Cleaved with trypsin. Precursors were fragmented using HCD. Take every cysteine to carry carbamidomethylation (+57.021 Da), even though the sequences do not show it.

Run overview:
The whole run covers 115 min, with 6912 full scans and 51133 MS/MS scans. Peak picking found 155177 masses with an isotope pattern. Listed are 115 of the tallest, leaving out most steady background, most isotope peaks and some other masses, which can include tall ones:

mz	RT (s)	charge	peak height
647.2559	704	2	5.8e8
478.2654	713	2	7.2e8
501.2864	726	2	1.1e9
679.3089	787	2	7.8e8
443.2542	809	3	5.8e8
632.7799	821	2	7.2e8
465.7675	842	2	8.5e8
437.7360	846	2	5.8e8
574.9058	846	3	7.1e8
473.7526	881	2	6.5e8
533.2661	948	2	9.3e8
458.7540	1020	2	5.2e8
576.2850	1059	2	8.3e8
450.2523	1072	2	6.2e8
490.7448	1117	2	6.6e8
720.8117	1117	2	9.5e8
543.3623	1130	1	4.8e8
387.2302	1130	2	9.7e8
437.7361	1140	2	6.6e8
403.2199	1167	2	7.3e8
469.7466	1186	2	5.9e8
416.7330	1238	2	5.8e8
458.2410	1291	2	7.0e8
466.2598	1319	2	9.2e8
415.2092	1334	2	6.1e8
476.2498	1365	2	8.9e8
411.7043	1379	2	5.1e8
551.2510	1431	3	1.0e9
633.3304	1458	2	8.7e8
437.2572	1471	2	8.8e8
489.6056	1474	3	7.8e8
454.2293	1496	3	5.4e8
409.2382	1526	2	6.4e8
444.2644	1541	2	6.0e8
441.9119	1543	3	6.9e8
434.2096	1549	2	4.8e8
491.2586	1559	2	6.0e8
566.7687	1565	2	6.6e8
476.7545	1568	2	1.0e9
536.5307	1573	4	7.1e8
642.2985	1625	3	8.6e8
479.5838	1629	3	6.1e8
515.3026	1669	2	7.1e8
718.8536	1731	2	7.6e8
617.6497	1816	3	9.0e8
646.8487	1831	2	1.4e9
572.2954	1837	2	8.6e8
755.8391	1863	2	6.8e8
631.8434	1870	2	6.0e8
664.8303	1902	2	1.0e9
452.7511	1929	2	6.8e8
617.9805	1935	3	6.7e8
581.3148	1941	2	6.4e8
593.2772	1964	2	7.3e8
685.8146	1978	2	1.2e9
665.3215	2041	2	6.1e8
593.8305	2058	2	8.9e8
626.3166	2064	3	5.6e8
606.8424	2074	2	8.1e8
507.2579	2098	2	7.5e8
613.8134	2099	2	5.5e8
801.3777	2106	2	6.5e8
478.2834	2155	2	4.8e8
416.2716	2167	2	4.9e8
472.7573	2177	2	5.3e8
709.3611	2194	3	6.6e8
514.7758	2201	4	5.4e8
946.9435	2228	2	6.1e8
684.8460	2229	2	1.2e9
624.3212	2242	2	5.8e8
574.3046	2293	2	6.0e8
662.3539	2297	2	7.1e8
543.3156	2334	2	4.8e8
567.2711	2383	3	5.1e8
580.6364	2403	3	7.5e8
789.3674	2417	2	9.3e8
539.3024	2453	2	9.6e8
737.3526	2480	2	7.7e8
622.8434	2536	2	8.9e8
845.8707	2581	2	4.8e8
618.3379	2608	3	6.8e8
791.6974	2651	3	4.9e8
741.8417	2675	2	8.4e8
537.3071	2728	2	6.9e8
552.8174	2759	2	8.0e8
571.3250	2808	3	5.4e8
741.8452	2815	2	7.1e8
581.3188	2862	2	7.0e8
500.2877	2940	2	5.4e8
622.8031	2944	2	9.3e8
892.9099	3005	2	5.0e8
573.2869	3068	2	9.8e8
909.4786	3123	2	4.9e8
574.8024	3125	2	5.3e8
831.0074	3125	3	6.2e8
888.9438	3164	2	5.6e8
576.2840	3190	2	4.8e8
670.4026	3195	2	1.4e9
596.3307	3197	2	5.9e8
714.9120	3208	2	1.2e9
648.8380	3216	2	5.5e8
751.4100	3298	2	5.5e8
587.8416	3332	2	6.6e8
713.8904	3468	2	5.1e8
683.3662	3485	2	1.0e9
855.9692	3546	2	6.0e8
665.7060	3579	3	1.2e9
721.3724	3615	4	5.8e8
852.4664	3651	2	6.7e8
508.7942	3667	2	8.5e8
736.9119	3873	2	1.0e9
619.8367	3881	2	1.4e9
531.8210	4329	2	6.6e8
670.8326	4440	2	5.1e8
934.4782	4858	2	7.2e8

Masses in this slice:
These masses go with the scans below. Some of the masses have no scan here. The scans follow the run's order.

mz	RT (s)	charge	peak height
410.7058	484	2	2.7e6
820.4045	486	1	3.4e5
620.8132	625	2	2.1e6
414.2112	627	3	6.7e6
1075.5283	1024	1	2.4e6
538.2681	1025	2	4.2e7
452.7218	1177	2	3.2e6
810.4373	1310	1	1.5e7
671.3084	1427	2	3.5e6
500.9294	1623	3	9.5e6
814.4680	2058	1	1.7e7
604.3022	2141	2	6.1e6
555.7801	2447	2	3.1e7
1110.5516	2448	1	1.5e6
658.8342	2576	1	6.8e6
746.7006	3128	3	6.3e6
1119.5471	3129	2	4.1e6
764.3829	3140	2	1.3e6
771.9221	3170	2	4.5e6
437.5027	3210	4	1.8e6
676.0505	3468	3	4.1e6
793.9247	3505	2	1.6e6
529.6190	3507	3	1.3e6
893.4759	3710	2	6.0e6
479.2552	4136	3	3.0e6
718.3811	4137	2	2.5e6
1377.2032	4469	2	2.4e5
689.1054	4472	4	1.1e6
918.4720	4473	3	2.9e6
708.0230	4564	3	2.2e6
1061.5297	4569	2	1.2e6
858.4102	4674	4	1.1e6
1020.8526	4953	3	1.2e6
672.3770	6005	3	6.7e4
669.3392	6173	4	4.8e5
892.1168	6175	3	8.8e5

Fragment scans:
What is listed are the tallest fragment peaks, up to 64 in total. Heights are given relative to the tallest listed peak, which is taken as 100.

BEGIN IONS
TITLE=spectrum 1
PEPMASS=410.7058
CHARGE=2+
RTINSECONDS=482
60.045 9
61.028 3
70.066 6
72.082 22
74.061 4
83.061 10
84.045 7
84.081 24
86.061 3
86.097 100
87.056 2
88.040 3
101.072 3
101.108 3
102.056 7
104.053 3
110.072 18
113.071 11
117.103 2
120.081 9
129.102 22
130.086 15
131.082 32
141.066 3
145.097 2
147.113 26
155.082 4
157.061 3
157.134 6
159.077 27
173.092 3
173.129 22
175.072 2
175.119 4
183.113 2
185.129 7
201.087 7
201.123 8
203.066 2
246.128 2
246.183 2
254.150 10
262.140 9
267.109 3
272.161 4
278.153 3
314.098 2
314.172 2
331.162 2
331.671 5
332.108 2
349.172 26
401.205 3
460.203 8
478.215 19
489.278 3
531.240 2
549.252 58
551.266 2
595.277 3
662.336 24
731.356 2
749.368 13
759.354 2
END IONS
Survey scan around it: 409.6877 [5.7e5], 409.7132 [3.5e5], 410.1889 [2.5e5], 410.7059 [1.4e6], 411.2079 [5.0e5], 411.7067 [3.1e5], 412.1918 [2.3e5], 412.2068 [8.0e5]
Sequences that fit:
1) ASLAESDK - secure
Peak assignments: immonium S = 60.045 | immonium E-H2O = 84.045 | immonium K-NH3 = 84.081 | immonium L/I = 86.097 | immonium D = 88.040 | immonium K = 101.108 | immonium E = 102.056 | y1-H2O = 129.102 | y1-NH3 = 130.086 | a2 = 131.082 | b2-H2O = 141.066 | y1 = 147.113 | LA-CO internal = 157.134 | b2 = 159.077 | AE-CO internal = 173.092 | SL-CO internal = 173.129 | SD-CO internal = 175.072 | SL-H2O internal = 183.113 | LA internal = 185.129 | AE internal = 201.087 | SL internal = 201.123 | SD internal = 203.066 | b3-H2O = 254.150 | y2 = 262.140 | b3 = 272.161 | ESD-H2O internal = 314.098 | LAE internal = 314.172 | y3-H2O = 331.162 | y6^2+ = 331.671 | ESD internal = 332.108 | y3 = 349.172 | SLAE internal = 401.205 | y4-H2O = 460.203 | y4 = 478.215 | y5-H2O = 531.240 | y5 = 549.252 | y6 = 662.336 | y7-H2O = 731.356 | y7 = 749.368

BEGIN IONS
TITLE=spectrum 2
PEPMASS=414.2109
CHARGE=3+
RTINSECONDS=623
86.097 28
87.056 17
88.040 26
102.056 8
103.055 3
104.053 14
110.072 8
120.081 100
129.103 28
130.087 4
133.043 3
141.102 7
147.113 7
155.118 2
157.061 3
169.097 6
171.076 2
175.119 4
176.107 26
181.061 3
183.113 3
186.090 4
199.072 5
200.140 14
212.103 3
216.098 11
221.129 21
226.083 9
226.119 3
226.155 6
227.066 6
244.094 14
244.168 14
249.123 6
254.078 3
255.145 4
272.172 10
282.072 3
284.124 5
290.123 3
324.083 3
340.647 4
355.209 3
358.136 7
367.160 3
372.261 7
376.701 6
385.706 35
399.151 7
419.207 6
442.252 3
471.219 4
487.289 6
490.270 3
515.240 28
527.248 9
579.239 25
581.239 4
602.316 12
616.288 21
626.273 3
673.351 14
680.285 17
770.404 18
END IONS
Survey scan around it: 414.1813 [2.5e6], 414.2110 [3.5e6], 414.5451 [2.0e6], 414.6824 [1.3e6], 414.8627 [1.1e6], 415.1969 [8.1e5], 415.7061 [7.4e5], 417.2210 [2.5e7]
Sequences that fit:
1) NENLPADDKPK - secure
Peak assignments: immonium L/I = 86.097 | a1 = 87.056 | immonium D = 88.040 | immonium E = 102.056 | y1-H2O = 129.103 | y1-NH3 = 130.087 | y1 = 147.113 | a2 = 216.098 | b2-H2O = 226.083 | y2-H2O = 226.155 | b2-NH3 = 227.066 | b2 = 244.094 | y2 = 244.168 | PAD internal = 284.124 | b3 = 358.136 | y3 = 372.261 | y7-H2O^2+ = 376.701 | y7^2+ = 385.706 | PADD internal = 399.151 | y8^2+ = 442.252 | b4 = 471.219 | y4 = 487.289 | y9-H2O^2+ = 490.270 | PADDK internal = 527.248 | y5 = 602.316 | y6 = 673.351 | y7 = 770.404

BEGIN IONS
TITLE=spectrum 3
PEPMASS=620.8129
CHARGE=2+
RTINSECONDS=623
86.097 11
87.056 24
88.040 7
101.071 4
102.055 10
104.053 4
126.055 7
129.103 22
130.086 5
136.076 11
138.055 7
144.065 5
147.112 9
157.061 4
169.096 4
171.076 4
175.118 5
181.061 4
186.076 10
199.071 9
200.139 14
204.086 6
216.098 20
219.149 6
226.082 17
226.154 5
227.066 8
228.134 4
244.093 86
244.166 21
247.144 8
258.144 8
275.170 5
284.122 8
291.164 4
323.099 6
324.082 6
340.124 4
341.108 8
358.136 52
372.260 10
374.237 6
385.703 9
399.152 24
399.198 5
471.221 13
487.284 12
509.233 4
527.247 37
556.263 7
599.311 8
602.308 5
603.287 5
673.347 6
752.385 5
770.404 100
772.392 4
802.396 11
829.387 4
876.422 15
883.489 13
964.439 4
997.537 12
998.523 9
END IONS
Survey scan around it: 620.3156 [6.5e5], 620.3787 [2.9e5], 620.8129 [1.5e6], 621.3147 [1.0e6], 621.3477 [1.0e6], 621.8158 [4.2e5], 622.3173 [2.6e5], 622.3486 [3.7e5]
Same neutral mass as scan 2, in a different charge state and at about the same time. The peaks in common include that scan's y1, y2, y3, y4, y5, y6, y7 and y7^2+.
Sequences that fit:
1) NENLPADDKPK - secure
Peak assignments: immonium L/I = 86.097 | a1 = 87.056 | immonium D = 88.040 | immonium E = 102.055 | y1-H2O = 129.103 | y1-NH3 = 130.086 | y1 = 147.112 | PA internal = 169.096 | NL-CO internal = 200.139 | a2 = 216.098 | b2-H2O = 226.082 | y2-H2O = 226.154 | b2-NH3 = 227.066 | NL internal = 228.134 | b2 = 244.093 | y2 = 244.166 | PAD internal = 284.122 | b3-H2O = 340.124 | b3-NH3 = 341.108 | b3 = 358.136 | y3 = 372.260 | y7^2+ = 385.703 | PADD internal = 399.152 | b4 = 471.221 | y4 = 487.284 | PADDK internal = 527.247 | y5 = 602.308 | y6 = 673.347 | y7-H2O = 752.385 | y7 = 770.404 | y8 = 883.489 | y9 = 997.537

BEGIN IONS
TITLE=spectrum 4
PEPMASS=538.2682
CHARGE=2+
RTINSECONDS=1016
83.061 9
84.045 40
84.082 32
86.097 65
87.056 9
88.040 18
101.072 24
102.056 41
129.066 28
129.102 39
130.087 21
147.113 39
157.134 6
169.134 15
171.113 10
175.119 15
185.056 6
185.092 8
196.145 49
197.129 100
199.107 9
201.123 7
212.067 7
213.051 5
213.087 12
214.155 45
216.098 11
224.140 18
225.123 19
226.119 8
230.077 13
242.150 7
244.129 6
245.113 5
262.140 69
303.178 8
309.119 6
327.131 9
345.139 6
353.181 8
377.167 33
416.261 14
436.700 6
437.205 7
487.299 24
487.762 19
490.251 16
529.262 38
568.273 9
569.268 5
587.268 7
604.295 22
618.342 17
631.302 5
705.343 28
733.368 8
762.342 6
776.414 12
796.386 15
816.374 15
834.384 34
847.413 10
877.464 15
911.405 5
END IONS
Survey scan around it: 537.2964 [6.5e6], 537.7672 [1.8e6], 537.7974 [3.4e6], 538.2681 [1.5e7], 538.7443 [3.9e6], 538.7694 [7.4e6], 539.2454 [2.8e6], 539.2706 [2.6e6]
Sequences that fit:
1) QIETNLDDK - secure
Peak assignments: immonium E-H2O = 84.045 | immonium K-NH3 = 84.082 | immonium L/I = 86.097 | immonium N = 87.056 | immonium D = 88.040 | a1 = 101.072 | immonium E = 102.056 | y1-H2O = 129.102 | y1-NH3 = 130.087 | y1 = 147.113 | a2 = 214.155 | TN internal = 216.098 | b2-H2O = 224.140 | b2-NH3 = 225.123 | b2 = 242.150 | y2-H2O = 244.129 | y2-NH3 = 245.113 | y2 = 262.140 | ETN-H2O internal = 327.131 | ETN internal = 345.139 | b3-H2O = 353.181 | y3 = 377.167 | y4 = 490.251 | p-H2O^2+ = 529.262 | b5-H2O = 568.273 | y5-NH3 = 587.268 | y5 = 604.295 | y6 = 705.343 | b7-H2O = 796.386 | y7-H2O = 816.374 | y7 = 834.384 | b8-H2O = 911.405

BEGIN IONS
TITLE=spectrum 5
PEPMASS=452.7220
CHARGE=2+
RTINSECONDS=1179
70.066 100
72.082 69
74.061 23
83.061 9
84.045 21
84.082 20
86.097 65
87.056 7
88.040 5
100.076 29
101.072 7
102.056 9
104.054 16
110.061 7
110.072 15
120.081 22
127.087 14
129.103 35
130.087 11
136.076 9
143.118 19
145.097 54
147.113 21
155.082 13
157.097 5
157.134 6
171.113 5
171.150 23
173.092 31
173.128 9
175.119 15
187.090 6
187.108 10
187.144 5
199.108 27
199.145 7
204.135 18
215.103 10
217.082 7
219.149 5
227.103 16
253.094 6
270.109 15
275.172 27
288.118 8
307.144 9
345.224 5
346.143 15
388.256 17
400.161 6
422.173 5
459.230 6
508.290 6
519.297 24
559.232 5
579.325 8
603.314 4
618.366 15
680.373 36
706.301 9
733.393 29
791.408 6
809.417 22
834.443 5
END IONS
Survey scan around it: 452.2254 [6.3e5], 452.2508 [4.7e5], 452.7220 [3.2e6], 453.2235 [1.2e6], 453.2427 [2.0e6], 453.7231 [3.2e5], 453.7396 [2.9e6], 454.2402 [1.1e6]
Sequences that fit:
1) VVFHDCK - favoured
Peak assignments: immonium V = 72.082 | immonium K-NH3 = 84.082 | immonium D = 88.040 | immonium H = 110.072 | immonium F = 120.081 | y1-H2O = 129.103 | y1-NH3 = 130.087 | y1 = 147.113 | a2 = 171.150 | b2 = 199.145 | y2 = 307.144 | y3 = 422.173 | y4 = 559.232 | y5 = 706.301

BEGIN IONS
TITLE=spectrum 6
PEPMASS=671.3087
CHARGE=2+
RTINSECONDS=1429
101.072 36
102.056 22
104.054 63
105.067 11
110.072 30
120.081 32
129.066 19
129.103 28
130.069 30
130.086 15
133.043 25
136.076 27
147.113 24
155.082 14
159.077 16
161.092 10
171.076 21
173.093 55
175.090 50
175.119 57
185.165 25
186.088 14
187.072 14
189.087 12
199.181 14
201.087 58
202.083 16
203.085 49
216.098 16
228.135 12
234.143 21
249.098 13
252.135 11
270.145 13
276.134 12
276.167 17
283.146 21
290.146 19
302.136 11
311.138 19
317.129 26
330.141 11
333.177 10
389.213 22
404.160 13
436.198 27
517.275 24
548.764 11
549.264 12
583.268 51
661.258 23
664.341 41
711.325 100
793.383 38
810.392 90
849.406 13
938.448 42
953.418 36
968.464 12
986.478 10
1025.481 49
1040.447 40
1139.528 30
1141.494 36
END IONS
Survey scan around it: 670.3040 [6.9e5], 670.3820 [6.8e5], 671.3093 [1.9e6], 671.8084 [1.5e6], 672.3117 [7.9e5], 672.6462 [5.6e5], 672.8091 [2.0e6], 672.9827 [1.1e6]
Sequences that fit:
1) MANSQVQFCTR - secure
Peak assignments: immonium Q = 101.072 | immonium M = 104.054 | immonium F = 120.081 | immonium C(cam) = 133.043 | a2 = 175.090 | y1 = 175.119 | AN internal = 186.088 | NS internal = 202.083 | b2 = 203.085 | SQ internal = 216.098 | QV internal = 228.135 | QF internal = 276.134 | y2 = 276.167 | b3 = 317.129 | NSQ internal = 330.141 | b4 = 404.160 | y3 = 436.198 | y4 = 583.268 | y5 = 711.325 | y6 = 810.392 | y7 = 938.448 | y8 = 1025.481 | y9 = 1139.528

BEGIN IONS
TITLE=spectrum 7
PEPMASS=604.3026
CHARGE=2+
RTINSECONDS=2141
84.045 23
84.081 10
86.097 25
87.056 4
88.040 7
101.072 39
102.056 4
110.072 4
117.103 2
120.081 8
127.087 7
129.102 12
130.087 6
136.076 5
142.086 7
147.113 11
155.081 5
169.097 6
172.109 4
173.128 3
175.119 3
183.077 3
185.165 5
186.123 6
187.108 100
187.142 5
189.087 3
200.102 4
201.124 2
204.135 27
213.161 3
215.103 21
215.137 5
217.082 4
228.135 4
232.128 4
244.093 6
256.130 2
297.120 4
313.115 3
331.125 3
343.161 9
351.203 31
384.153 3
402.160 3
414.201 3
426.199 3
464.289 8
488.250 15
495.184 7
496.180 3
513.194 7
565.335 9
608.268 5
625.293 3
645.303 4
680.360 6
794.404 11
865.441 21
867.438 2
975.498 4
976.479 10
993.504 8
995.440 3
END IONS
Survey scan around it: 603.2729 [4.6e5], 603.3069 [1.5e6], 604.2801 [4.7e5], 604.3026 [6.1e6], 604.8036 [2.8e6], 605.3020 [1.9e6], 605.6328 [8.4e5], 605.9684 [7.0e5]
Sequences that fit:
1) DVQANDTLFGK - secure
Peak assignments: immonium Q-NH3 = 84.045 | immonium K-NH3 = 84.081 | immonium L/I = 86.097 | immonium N = 87.056 | a1 = 88.040 | immonium Q = 101.072 | immonium F = 120.081 | y1-H2O = 129.102 | y1-NH3 = 130.087 | y1 = 147.113 | QA-CO internal = 172.109 | y2-H2O = 186.123 | a2 = 187.108 | TL-CO internal = 187.142 | DT-CO internal = 189.087 | QA internal = 200.102 | y2 = 204.135 | b2 = 215.103 | TL internal = 215.137 | DT internal = 217.082 | VQ internal = 228.135 | NDT-H2O internal = 313.115 | NDT internal = 331.125 | b3 = 343.161 | y3 = 351.203 | ANDT internal = 402.160 | b4 = 414.201 | y4 = 464.289 | y9-H2O^2+ = 488.250 | y5 = 565.335 | y6 = 680.360 | y7 = 794.404 | y8 = 865.441 | y9-H2O = 975.498 | y9-NH3 = 976.479 | y9 = 993.504

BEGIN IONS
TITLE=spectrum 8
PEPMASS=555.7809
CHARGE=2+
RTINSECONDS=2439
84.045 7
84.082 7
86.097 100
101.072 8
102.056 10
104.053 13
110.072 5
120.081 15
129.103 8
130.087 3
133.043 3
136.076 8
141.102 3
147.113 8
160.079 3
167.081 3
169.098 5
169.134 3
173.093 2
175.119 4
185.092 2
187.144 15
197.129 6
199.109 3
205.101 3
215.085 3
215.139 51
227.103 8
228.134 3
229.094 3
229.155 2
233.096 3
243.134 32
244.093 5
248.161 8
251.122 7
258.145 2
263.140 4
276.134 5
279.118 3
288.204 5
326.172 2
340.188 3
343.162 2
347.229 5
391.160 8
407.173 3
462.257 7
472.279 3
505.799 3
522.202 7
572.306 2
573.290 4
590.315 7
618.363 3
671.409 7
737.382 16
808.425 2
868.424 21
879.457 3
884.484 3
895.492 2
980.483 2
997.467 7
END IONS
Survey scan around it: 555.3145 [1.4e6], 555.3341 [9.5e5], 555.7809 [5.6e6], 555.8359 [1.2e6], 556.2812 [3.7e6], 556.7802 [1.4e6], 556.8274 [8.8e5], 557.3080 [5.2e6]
Sequences that fit:
1) LEMFQDVTK - secure
Peak assignments: immonium E-H2O = 84.045 | immonium K-NH3 = 84.082 | immonium L/I = 86.097 | immonium Q = 101.072 | immonium E = 102.056 | immonium M = 104.053 | immonium F = 120.081 | y1-H2O = 129.103 | y1-NH3 = 130.087 | y1 = 147.113 | a2 = 215.139 | b2 = 243.134 | QD internal = 244.093 | y2 = 248.161 | MF-CO internal = 251.122 | FQ internal = 276.134 | MF internal = 279.118 | QDV internal = 343.162 | y3 = 347.229 | FQD internal = 391.160 | MFQ internal = 407.173 | y4 = 462.257 | MFQD internal = 522.202 | y5-H2O = 572.306 | y5-NH3 = 573.290 | y5 = 590.315 | y6 = 737.382 | y7 = 868.424 | y8 = 997.467

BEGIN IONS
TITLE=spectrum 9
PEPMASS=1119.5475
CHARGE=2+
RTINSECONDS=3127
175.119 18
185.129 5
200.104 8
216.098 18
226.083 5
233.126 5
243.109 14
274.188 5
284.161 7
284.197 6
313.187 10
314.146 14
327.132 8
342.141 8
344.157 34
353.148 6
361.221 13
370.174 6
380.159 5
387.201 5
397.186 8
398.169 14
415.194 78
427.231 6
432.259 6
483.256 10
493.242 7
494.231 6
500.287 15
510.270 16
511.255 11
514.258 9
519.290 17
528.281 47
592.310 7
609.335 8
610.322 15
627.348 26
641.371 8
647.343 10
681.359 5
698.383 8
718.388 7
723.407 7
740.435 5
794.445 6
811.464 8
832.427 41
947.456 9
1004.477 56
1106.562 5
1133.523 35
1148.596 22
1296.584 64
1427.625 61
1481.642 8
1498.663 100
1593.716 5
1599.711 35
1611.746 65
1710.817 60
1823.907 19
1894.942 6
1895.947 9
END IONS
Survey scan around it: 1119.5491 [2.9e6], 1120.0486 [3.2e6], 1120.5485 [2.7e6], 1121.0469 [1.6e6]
Sequences that fit:
1) TNQAIVIAMYEGDNAQSASVR - secure
Peak assignments: y1 = 175.119 | AI internal = 185.129 | QA internal = 200.104 | b2 = 216.098 | NQ internal = 243.109 | y2 = 274.188 | AIV internal = 284.197 | QAI internal = 313.187 | NQA internal = 314.146 | b3-NH3 = 327.132 | b3 = 344.157 | y3 = 361.221 | a4 = 387.201 | b4-H2O = 397.186 | b4-NH3 = 398.169 | b4 = 415.194 | NQAI internal = 427.231 | y4 = 432.259 | y10-NH3^2+ = 494.231 | a5 = 500.287 | b5-H2O = 510.270 | b5-NH3 = 511.255 | y5 = 519.290 | b5 = 528.281 | b6-H2O = 609.335 | b6-NH3 = 610.322 | b6 = 627.348 | y6 = 647.343 | y7 = 718.388 | b7-NH3 = 723.407 | b7 = 740.435 | b8-NH3 = 794.445 | b8 = 811.464 | y8 = 832.427 | y9 = 947.456 | y10 = 1004.477 | y11 = 1133.523 | y12 = 1296.584 | y13 = 1427.625 | y14-NH3 = 1481.642 | y14 = 1498.663 | y15 = 1611.746 | y16 = 1710.817 | y17 = 1823.907 | y18 = 1894.942 | y18 13C = 1895.947

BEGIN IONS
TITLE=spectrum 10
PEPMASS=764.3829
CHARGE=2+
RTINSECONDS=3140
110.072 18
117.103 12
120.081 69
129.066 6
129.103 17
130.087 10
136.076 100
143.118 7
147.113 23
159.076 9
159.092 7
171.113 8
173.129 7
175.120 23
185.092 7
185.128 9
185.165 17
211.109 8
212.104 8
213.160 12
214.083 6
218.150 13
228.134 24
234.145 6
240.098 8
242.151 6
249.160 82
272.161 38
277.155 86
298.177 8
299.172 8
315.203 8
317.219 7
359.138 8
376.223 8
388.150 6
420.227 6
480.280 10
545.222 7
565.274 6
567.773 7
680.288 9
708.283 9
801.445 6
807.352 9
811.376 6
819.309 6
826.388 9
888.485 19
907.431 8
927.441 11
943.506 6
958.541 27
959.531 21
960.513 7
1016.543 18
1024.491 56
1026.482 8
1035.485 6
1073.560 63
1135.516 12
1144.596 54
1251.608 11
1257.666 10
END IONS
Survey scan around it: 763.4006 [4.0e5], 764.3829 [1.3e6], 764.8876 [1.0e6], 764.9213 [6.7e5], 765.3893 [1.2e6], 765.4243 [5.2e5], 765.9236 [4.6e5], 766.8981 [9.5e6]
Sequences that fit:
1) YLVQPTCWYVAK - probable
Peak assignments: y1-H2O = 129.103 | y1-NH3 = 130.087 | immonium Y = 136.076 | VA-CO internal = 143.118 | y1 = 147.113 | immonium W = 159.092 | VA internal = 171.113 | LV-CO internal = 185.165 | LV internal = 213.160 | y2 = 218.150 | VQ internal = 228.134 | a2 = 249.160 | b2 = 277.155 | y3 = 317.219 | PTC internal = 359.138 | b3 = 376.223 | y4 = 480.280 | PTCW internal = 545.222 | y9-H2O^2+ = 567.773 | PTCWY internal = 708.283 | PTCWYV internal = 807.352 | y6 = 826.388 | y7 = 927.441 | y8 = 1024.491 | y9-NH3 = 1135.516
Further peaks fit a co-eluting peptide: TGLLAGGASAEIELAR, 2+, precursor 764.92. Ions: b2 = 159.076 | y1 = 175.120 | b3 = 272.161 | y7 = 801.445 | y8 = 888.485 | y10 = 1016.543 | y11 = 1073.560 | y12 = 1144.596

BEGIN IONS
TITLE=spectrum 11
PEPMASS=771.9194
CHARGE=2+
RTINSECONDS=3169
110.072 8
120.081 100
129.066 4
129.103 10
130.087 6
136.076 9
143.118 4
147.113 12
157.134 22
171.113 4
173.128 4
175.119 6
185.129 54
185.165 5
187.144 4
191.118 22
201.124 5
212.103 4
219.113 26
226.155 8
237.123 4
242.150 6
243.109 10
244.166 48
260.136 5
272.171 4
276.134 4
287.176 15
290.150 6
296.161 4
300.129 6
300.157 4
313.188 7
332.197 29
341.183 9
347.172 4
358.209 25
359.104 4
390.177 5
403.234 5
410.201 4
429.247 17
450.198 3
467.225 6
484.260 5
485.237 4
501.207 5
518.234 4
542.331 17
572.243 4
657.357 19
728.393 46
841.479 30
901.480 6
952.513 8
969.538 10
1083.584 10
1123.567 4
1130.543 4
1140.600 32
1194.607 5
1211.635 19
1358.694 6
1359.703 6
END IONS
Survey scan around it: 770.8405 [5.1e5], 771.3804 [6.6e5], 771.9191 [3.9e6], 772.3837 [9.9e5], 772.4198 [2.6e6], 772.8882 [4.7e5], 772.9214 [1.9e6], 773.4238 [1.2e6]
Sequences that fit:
1) IAFAGNQLADLANPK - secure
Peak assignments: immonium F = 120.081 | AG internal = 129.066 | y1-H2O = 129.103 | y1-NH3 = 130.087 | y1 = 147.113 | a2 = 157.134 | b2 = 185.129 | AF-CO internal = 191.118 | NP internal = 212.103 | AF internal = 219.113 | y2-H2O = 226.155 | QL internal = 242.150 | NQ internal = 243.109 | y2 = 244.166 | FAG internal = 276.134 | AFA internal = 290.150 | GNQ internal = 300.129 | LAD internal = 300.157 | QLA internal = 313.188 | b3 = 332.197 | y3-NH3 = 341.183 | AFAG internal = 347.172 | y3 = 358.209 | FAGN internal = 390.177 | b4 = 403.234 | y4 = 429.247 | y5 = 542.331 | y6 = 657.357 | y7 = 728.393 | y8 = 841.479 | y9-NH3 = 952.513 | y9 = 969.538 | y10 = 1083.584 | y11-NH3 = 1123.567 | y11 = 1140.600 | y12-NH3 = 1194.607 | y12 = 1211.635

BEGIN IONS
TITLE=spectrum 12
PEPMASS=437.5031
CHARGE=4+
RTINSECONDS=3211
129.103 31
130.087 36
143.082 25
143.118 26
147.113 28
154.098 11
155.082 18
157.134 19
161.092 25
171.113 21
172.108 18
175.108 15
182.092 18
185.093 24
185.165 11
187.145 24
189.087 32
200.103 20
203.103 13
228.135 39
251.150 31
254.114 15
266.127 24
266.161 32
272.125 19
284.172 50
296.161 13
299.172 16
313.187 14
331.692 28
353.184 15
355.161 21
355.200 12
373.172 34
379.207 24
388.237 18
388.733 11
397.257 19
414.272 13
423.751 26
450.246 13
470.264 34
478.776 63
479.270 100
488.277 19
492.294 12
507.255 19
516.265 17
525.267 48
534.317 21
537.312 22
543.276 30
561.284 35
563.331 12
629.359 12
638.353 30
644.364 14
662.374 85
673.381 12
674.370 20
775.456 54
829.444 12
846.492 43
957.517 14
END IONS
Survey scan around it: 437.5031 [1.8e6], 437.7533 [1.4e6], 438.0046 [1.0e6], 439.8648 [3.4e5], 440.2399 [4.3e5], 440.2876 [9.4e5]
Sequences that fit:
1) STTTIGLVQALGAHLHK - secure
Peak assignments: y1-H2O = 129.103 | y1-NH3 = 130.087 | IG-CO internal = 143.118 | y1 = 147.113 | a2 = 161.092 | IG internal = 171.113 | QA-CO internal = 172.108 | TT-CO internal = 175.108 | TT-H2O internal = 185.093 | b2 = 189.087 | QA internal = 200.103 | TT internal = 203.103 | VQ internal = 228.135 | HL internal = 251.150 | GAH internal = 266.127 | y2-H2O = 266.161 | b3-H2O = 272.125 | y2 = 284.172 | VQA internal = 299.172 | QAL internal = 313.187 | y6^2+ = 331.692 | b4-H2O = 373.172 | LGAH internal = 379.207 | y7^2+ = 388.237 | y3 = 397.257 | y8^2+ = 423.751 | y9-NH3^2+ = 479.270 | y4 = 534.317 | y10^2+ = 537.312 | b6-H2O = 543.276 | b6 = 561.284 | y6 = 662.374 | b7 = 674.370 | y7 = 775.456 | y8 = 846.492 | y9-NH3 = 957.517

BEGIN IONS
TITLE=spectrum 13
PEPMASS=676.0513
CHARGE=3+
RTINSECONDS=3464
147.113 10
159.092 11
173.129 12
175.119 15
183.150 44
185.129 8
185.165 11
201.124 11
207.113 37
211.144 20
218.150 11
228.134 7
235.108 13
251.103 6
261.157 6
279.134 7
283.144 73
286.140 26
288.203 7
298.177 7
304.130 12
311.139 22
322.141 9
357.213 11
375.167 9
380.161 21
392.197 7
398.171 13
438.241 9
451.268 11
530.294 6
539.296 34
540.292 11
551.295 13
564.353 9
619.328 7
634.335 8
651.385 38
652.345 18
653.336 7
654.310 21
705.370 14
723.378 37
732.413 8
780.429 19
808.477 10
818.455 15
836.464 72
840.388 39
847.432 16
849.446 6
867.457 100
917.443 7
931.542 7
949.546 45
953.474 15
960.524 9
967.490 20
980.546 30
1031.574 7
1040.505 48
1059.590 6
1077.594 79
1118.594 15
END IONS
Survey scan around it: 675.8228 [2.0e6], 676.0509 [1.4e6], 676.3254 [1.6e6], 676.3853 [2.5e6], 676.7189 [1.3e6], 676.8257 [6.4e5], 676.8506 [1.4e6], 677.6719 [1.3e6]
Sequences that fit:
1) IATAGHTALIPLSESLYIR - secure
Peak assignments: LS-CO internal = 173.129 | y1 = 175.119 | IP-CO internal = 183.150 | b2 = 185.129 | LS internal = 201.124 | IP internal = 211.144 | y2 = 288.203 | PLS internal = 298.177 | b4 = 357.213 | y3 = 451.268 | y9-H2O^2+ = 530.294 | y9^2+ = 539.296 | b6 = 551.295 | y4 = 564.353 | b7-H2O = 634.335 | y5 = 651.385 | b7 = 652.345 | b8-H2O = 705.370 | b8 = 723.378 | y6 = 780.429 | b9-H2O = 818.455 | b9 = 836.464 | y7-H2O = 849.446 | y7 = 867.457 | b10-H2O = 931.542 | b10 = 949.546 | y8 = 980.546 | y9-H2O = 1059.590 | y9 = 1077.594
Further peaks fit a co-eluting peptide: FYSLWDTGYAK, 2+, precursor 675.82. Ions: y1 = 147.113 | y2 = 218.150 | b2 = 311.139 | b3 = 398.171 | y6 = 654.310 | y7 = 840.388 | y8 = 953.474 | y9 = 1040.505

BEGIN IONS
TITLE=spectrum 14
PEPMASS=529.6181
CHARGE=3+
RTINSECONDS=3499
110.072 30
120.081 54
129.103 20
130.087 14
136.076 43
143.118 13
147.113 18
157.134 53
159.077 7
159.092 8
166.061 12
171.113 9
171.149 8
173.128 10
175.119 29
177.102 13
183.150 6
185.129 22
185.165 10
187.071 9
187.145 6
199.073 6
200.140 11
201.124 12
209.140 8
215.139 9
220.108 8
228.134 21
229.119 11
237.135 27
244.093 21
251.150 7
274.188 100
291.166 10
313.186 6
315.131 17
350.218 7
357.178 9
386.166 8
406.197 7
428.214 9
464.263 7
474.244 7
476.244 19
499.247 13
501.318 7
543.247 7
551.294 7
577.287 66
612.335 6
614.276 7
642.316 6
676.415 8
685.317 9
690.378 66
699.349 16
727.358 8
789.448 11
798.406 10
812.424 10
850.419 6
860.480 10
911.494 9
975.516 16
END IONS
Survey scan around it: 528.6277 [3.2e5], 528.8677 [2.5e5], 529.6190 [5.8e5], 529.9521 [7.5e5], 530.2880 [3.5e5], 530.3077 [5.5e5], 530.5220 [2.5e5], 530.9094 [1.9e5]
Sequences that fit:
1) AIADGAIDAVITSDVR - secure
Peak assignments: AV-CO internal = 143.118 | a2 = 157.134 | AD-CO internal = 159.077 | AV internal = 171.113 | y1 = 175.119 | b2 = 185.129 | AD internal = 187.071 | IT-CO internal = 187.145 | ID-CO internal = 201.124 | IT internal = 215.139 | ID internal = 229.119 | ADG internal = 244.093 | y2 = 274.188 | ADGA internal = 315.131 | IADG internal = 357.178 | b5 = 428.214 | y4 = 476.244 | b6 = 499.247 | y5 = 577.287 | b7 = 612.335 | y6 = 690.378 | b8 = 727.358 | y7 = 789.448 | b9 = 798.406 | y8 = 860.480 | y9 = 975.516

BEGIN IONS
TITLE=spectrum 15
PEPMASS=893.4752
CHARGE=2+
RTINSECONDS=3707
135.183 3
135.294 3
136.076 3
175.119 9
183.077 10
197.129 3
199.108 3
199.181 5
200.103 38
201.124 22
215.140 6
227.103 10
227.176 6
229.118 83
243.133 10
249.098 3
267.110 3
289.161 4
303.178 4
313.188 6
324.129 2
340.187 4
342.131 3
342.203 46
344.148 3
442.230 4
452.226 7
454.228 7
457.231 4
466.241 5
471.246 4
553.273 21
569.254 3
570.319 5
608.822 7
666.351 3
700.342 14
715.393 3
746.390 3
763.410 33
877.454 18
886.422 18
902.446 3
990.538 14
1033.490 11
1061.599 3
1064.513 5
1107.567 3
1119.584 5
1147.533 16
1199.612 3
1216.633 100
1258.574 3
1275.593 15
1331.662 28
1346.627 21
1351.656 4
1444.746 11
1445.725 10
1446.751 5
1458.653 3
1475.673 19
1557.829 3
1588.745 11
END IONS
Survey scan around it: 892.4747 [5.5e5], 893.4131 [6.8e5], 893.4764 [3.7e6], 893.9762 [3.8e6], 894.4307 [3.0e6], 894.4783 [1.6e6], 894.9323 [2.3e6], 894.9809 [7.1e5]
Sequences that fit:
1) VEILDPELNPISYGAR - secure
Peak assignments: immonium Y = 136.076 | y1 = 175.119 | PE-CO internal = 199.108 | IL-CO internal = 199.181 | a2 = 201.124 | EI-CO internal = 215.140 | PE internal = 227.103 | IL internal = 227.176 | b2 = 229.118 | EI internal = 243.133 | y3 = 303.178 | PEL internal = 340.187 | DPE internal = 342.131 | b3 = 342.203 | PELN internal = 454.228 | y4 = 466.241 | EILD internal = 471.246 | y5 = 553.273 | b5 = 570.319 | y11^2+ = 608.822 | y6 = 666.351 | y7-NH3 = 746.390 | y7 = 763.410 | y8 = 877.454 | y9 = 990.538 | y10 = 1119.584 | y11-NH3 = 1199.612 | y11 = 1216.633 | y12 = 1331.662 | y13 = 1444.746 | y14 = 1557.829
Further peaks fit a co-eluting peptide: AQIEAQNFWFTYNR, 2+, precursor 894.43. Ions: b2 = 200.103 | y2 = 289.161 | b3 = 313.188 | b4 = 442.230 | y3 = 452.226 | y5 = 700.342 | y6 = 886.422 | y7 = 1033.490 | y8 = 1147.533 | y9 = 1275.593 | y10 = 1346.627 | y11 = 1475.673

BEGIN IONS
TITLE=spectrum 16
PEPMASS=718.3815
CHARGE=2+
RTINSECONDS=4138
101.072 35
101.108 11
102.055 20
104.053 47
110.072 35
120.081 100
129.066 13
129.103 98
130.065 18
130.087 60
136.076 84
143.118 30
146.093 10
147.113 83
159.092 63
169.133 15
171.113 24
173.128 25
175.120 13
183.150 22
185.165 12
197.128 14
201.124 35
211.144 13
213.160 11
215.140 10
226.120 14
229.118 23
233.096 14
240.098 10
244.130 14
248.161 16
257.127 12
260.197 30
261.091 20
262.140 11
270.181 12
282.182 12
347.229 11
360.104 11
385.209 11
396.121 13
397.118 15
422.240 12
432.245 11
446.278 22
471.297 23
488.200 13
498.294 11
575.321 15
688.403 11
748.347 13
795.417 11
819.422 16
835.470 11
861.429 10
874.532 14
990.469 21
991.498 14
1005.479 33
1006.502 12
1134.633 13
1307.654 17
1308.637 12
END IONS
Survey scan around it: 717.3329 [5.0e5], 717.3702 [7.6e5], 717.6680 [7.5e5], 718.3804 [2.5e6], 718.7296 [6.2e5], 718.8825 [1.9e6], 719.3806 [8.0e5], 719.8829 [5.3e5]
Sequences that fit:
1) KDEDLFIEWLK - secure
Peak assignments: a1 = 101.108 | immonium E = 102.055 | immonium F = 120.081 | y1-H2O = 129.103 | y1-NH3 = 130.087 | y1 = 147.113 | immonium W = 159.092 | b2-H2O = 226.120 | b2 = 244.130 | y2 = 260.197 | DED internal = 360.104 | y3 = 446.278 | b4 = 488.200 | y4 = 575.321 | y5 = 688.403 | b6 = 748.347 | y6 = 835.470 | b7 = 861.429 | b8 = 990.469 | y10 = 1307.654

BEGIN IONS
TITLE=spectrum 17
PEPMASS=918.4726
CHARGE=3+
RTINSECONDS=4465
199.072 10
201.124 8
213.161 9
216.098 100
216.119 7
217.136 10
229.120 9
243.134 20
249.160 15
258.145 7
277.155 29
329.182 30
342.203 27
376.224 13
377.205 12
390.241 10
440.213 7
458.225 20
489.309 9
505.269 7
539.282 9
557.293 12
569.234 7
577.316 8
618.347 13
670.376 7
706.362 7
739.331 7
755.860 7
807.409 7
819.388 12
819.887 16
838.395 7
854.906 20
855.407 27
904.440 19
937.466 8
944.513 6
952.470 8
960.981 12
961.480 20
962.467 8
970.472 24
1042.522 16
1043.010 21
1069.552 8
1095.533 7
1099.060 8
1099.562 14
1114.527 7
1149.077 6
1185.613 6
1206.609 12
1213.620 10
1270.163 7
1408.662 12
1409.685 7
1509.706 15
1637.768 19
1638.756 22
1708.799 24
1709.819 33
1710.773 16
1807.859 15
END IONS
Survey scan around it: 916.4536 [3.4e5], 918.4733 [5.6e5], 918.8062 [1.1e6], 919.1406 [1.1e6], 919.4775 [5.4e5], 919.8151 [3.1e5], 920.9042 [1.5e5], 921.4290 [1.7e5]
Sequences that fit:
1) SQIEVLYLVAGATSDHVYTESLTEK - secure
Peak assignments: b2-NH3 = 199.072 | SL internal = 201.124 | VL internal = 213.161 | b2 = 216.098 | EV internal = 229.120 | IE internal = 243.134 | LY-CO internal = 249.160 | y2-H2O = 258.145 | LY internal = 277.155 | b3 = 329.182 | IEV internal = 342.203 | VLY internal = 376.224 | y3 = 377.205 | LYL internal = 390.241 | b4-H2O = 440.213 | b4 = 458.225 | VLYL internal = 489.309 | EVLY internal = 505.269 | b5-H2O = 539.282 | b5 = 557.293 | y5 = 577.316 | b6 = 670.376 | y6 = 706.362 | y7 = 807.409 | y15^2+ = 819.388 | y15^2+ 13C = 819.887 | y16^2+ = 854.906 | y16^2+ 13C = 855.407 | y17^2+ = 904.440 | y8-H2O = 952.470 | y18^2+ = 960.981 | y18^2+ 13C = 961.480 | y8 = 970.472 | y19^2+ = 1042.522 | y9 = 1069.552 | y20^2+ = 1099.060 | y20^2+ 13C = 1099.562 | y10 = 1206.609 | y12 = 1408.662 | y13 = 1509.706 | y15 = 1637.768 | y16 = 1708.799 | y17 = 1807.859

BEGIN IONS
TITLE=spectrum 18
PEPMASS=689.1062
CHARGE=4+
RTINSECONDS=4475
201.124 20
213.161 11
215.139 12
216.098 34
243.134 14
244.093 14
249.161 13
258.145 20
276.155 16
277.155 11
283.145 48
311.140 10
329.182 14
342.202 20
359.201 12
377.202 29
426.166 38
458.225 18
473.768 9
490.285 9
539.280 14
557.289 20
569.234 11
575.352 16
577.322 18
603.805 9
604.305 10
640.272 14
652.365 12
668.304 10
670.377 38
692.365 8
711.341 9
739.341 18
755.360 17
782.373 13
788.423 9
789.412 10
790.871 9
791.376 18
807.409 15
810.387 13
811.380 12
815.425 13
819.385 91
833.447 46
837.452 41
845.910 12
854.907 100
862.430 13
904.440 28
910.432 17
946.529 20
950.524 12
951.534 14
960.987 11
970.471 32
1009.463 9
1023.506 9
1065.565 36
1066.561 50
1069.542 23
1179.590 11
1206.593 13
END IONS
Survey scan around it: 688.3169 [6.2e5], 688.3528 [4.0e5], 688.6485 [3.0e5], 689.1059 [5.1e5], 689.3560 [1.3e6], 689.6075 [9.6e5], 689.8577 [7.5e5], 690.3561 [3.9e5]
The same neutral mass as scan 17, in a different charge state and at about the same time. Recurring here: that scan's y7, y8, y9, y10, y15^2+, y16^2+, y17^2+ and y18^2+.
Sequences that fit:
1) SQIEVLYLVAGATSDHVYTESLTEK - secure
Peak assignments: SL internal = 201.124 | VL internal = 213.161 | LT internal = 215.139 | b2 = 216.098 | IE internal = 243.134 | LY-CO internal = 249.161 | y2-H2O = 258.145 | y2 = 276.155 | LY internal = 277.155 | b3 = 329.182 | IEV internal = 342.202 | y3 = 377.202 | b4 = 458.225 | y4 = 490.285 | b5-H2O = 539.280 | b5 = 557.289 | y5 = 577.322 | y10^2+ = 603.805 | y10^2+ 13C = 604.305 | b6-H2O = 652.365 | b6 = 670.377 | y13^2+ = 755.360 | y14-NH3^2+ = 782.373 | y14^2+ = 790.871 | y14^2+ 13C = 791.376 | y7 = 807.409 | y15-H2O^2+ = 810.387 | b7-H2O = 815.425 | y15^2+ = 819.385 | b7 = 833.447 | y16-H2O^2+ = 845.910 | y16^2+ = 854.907 | y17^2+ = 904.440 | b8 = 946.529 | y18^2+ = 960.987 | y8 = 970.471 | y9 = 1069.542 | y10 = 1206.593

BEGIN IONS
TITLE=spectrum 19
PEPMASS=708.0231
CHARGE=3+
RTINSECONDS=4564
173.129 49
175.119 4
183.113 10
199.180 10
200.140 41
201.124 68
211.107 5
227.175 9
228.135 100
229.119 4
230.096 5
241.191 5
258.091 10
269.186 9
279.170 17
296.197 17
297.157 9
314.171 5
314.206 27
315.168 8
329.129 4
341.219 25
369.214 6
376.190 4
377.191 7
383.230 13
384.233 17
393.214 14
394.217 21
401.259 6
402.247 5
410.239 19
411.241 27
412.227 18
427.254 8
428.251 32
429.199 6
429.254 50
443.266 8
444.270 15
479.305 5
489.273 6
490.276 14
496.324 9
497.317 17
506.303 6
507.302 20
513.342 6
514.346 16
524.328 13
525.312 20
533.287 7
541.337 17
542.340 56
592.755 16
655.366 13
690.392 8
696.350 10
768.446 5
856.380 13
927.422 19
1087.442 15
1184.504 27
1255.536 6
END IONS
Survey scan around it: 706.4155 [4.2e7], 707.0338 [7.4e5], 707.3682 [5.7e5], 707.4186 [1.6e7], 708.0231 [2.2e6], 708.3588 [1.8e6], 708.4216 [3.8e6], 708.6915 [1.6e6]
Sequences that fit:
1) LLEAIDIVAPCACYMLNR - secure
Peak assignments: y1 = 175.119 | a2 = 199.180 | b2 = 227.175 | y3-H2O = 384.233 | y3 = 402.247 | b4 = 427.254 | y4 = 533.287 | y9^2+ = 592.755 | b6 = 655.366 | y5 = 696.350 | b7 = 768.446 | y6 = 856.380 | y7 = 927.422 | y8 = 1087.442 | y9 = 1184.504 | y10 = 1255.536

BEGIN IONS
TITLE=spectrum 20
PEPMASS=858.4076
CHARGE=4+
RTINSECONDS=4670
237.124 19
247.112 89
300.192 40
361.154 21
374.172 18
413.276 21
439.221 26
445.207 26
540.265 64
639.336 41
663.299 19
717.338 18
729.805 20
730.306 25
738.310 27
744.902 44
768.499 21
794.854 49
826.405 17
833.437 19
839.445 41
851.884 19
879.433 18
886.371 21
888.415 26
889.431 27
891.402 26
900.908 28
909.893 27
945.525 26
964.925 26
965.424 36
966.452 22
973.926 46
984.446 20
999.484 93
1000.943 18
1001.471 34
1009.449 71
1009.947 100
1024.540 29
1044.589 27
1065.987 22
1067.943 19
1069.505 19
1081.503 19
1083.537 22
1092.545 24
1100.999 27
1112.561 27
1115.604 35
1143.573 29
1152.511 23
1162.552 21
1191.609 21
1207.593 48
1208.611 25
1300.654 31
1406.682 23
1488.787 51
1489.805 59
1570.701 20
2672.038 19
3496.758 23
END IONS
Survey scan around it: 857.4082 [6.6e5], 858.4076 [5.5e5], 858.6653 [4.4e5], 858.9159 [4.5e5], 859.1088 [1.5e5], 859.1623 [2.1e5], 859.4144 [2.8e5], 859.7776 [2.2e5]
Sequences that fit:
1) EADTQQDHNLHDAIQTEALSTLCSIVTYEK - probable
Peak assignments: SIV internal = 300.192 | LCS internal = 361.154 | y3 = 439.221 | y4 = 540.265 | y5 = 639.336 | b13-NH3^2+ = 729.805 | b13-NH3^2+ 13C = 730.306 | b13^2+ = 738.310 | b14^2+ = 794.854 | y7 = 839.445 | b16-NH3^2+ = 900.908 | b17-H2O^2+ = 964.925 | b17-NH3^2+ = 965.424 | b17^2+ = 973.926 | y8 = 999.484 | b18-NH3^2+ = 1000.943 | b18^2+ = 1009.449 | b18^2+ 13C = 1009.947 | b19^2+ = 1065.987 | b20-NH3^2+ = 1100.999 | y9 = 1112.561 | b10 = 1152.511 | y11 = 1300.654 | b14-H2O = 1570.701

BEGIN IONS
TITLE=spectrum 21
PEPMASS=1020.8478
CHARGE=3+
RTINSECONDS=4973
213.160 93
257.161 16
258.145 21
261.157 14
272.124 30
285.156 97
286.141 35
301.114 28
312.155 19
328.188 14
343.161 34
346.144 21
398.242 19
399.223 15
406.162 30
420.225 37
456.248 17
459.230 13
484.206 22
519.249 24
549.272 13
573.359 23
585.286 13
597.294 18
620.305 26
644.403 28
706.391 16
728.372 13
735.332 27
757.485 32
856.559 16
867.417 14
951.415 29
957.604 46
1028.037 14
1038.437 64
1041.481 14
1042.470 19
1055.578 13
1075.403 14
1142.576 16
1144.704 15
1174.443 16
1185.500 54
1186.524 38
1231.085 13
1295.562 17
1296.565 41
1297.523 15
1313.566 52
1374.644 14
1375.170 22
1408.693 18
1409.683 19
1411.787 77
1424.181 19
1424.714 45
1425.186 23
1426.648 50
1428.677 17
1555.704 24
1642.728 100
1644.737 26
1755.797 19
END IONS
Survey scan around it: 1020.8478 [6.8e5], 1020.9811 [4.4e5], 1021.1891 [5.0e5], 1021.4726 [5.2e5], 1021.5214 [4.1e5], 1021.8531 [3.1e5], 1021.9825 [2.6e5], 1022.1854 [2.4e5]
Sequences that fit:
1) VLVDMSMTQDHEVGDGTTSVTVLAAELLK with an M+1 precursor - probable
Peak assignments: b2 = 213.160 | y5 = 573.359 | y6 = 644.403 | y7 = 757.485 | y8 = 856.559 | y9 = 957.604 | y20^2+ = 1028.037 | y22^2+ = 1142.576 | y26^2+ = 1374.644 | y27^2+ = 1424.181

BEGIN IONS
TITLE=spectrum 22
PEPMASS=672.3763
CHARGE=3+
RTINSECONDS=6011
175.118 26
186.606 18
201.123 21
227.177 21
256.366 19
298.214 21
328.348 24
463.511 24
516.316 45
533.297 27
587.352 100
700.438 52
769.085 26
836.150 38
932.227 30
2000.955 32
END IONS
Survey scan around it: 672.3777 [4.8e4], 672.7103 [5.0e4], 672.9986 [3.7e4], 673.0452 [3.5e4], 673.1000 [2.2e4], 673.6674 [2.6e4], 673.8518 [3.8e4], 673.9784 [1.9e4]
Sequences that fit:
1) ILALLESTDMDLLAEVLR - probable
Peak assignments: y1 = 175.118 | b2 = 227.177 | b3 = 298.214 | y4 = 516.316 | y5 = 587.352 | y6 = 700.438

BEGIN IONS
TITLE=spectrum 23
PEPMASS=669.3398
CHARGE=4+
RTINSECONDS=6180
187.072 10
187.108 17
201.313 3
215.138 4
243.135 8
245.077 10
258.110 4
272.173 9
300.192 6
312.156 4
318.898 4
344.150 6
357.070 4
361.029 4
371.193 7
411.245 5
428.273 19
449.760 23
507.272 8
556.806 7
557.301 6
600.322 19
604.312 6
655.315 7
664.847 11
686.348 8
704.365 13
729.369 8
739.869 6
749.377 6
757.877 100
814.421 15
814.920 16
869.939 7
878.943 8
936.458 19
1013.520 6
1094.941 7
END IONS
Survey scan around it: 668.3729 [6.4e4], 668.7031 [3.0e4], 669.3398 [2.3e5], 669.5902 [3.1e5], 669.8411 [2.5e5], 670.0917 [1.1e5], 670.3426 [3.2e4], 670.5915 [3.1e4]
Sequences that fit:
1) SVLEQFVDEIGEESVDLIEDRPR - secure
Peak assignments: GE internal = 187.072 | b2 = 187.108 | LE-CO internal = 215.138 | LE internal = 243.135 | DE internal = 245.077 | EQ internal = 258.110 | y2 = 272.173 | b3 = 300.192 | LEQ internal = 371.193 | y3-NH3 = 411.245 | y3 = 428.273 | y7^2+ = 449.760 | y8^2+ = 507.272 | y9^2+ = 556.806 | b5 = 557.301 | y10^2+ = 600.322 | y5-NH3 = 655.315 | y11^2+ = 664.847 | b6-H2O = 686.348 | b6 = 704.365 | y12^2+ = 729.369 | y19^3+ = 749.377 | y13^2+ = 757.877 | y14^2+ = 814.421 | y14^2+ 13C = 814.920 | y15-H2O^2+ = 869.939 | y15^2+ = 878.943 | y16^2+ = 936.458

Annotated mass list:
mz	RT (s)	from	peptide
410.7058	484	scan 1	ASLAESDK
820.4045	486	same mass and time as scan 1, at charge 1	ASLAESDK
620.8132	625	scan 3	NENLPADDKPK
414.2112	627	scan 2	NENLPADDKPK
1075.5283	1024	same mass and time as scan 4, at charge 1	QIETNLDDK
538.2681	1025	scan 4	QIETNLDDK
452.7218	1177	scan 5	VVFHDCK (uncertain)
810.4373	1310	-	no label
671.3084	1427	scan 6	MANSQVQFCTR
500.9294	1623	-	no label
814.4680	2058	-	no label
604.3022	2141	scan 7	DVQANDTLFGK
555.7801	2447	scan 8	LEMFQDVTK
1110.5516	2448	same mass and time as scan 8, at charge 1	LEMFQDVTK
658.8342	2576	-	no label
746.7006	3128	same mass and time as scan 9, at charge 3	TNQAIVIAMYEGDNAQSASVR
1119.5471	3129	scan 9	TNQAIVIAMYEGDNAQSASVR
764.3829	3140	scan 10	YLVQPTCWYVAK
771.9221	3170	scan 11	IAFAGNQLADLANPK
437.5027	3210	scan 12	STTTIGLVQALGAHLHK
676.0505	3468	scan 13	IATAGHTALIPLSESLYIR
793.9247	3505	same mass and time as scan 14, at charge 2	AIADGAIDAVITSDVR
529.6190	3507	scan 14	AIADGAIDAVITSDVR
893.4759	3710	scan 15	VEILDPELNPISYGAR
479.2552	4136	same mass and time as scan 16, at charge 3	KDEDLFIEWLK
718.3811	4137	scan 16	KDEDLFIEWLK
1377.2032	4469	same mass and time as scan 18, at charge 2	SQIEVLYLVAGATSDHVYTESLTEK
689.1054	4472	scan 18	SQIEVLYLVAGATSDHVYTESLTEK
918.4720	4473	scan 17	SQIEVLYLVAGATSDHVYTESLTEK
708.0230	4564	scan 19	LLEAIDIVAPCACYMLNR
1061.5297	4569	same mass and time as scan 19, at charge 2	LLEAIDIVAPCACYMLNR
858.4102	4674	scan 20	EADTQQDHNLHDAIQTEALSTLCSIVTYEK
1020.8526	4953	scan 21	VLVDMSMTQDHEVGDGTTSVTVLAAELLK with an M+1 precursor
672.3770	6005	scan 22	ILALLESTDMDLLAEVLR
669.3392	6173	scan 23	SVLEQFVDEIGEESVDLIEDRPR
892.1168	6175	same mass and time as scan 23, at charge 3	SVLEQFVDEIGEESVDLIEDRPR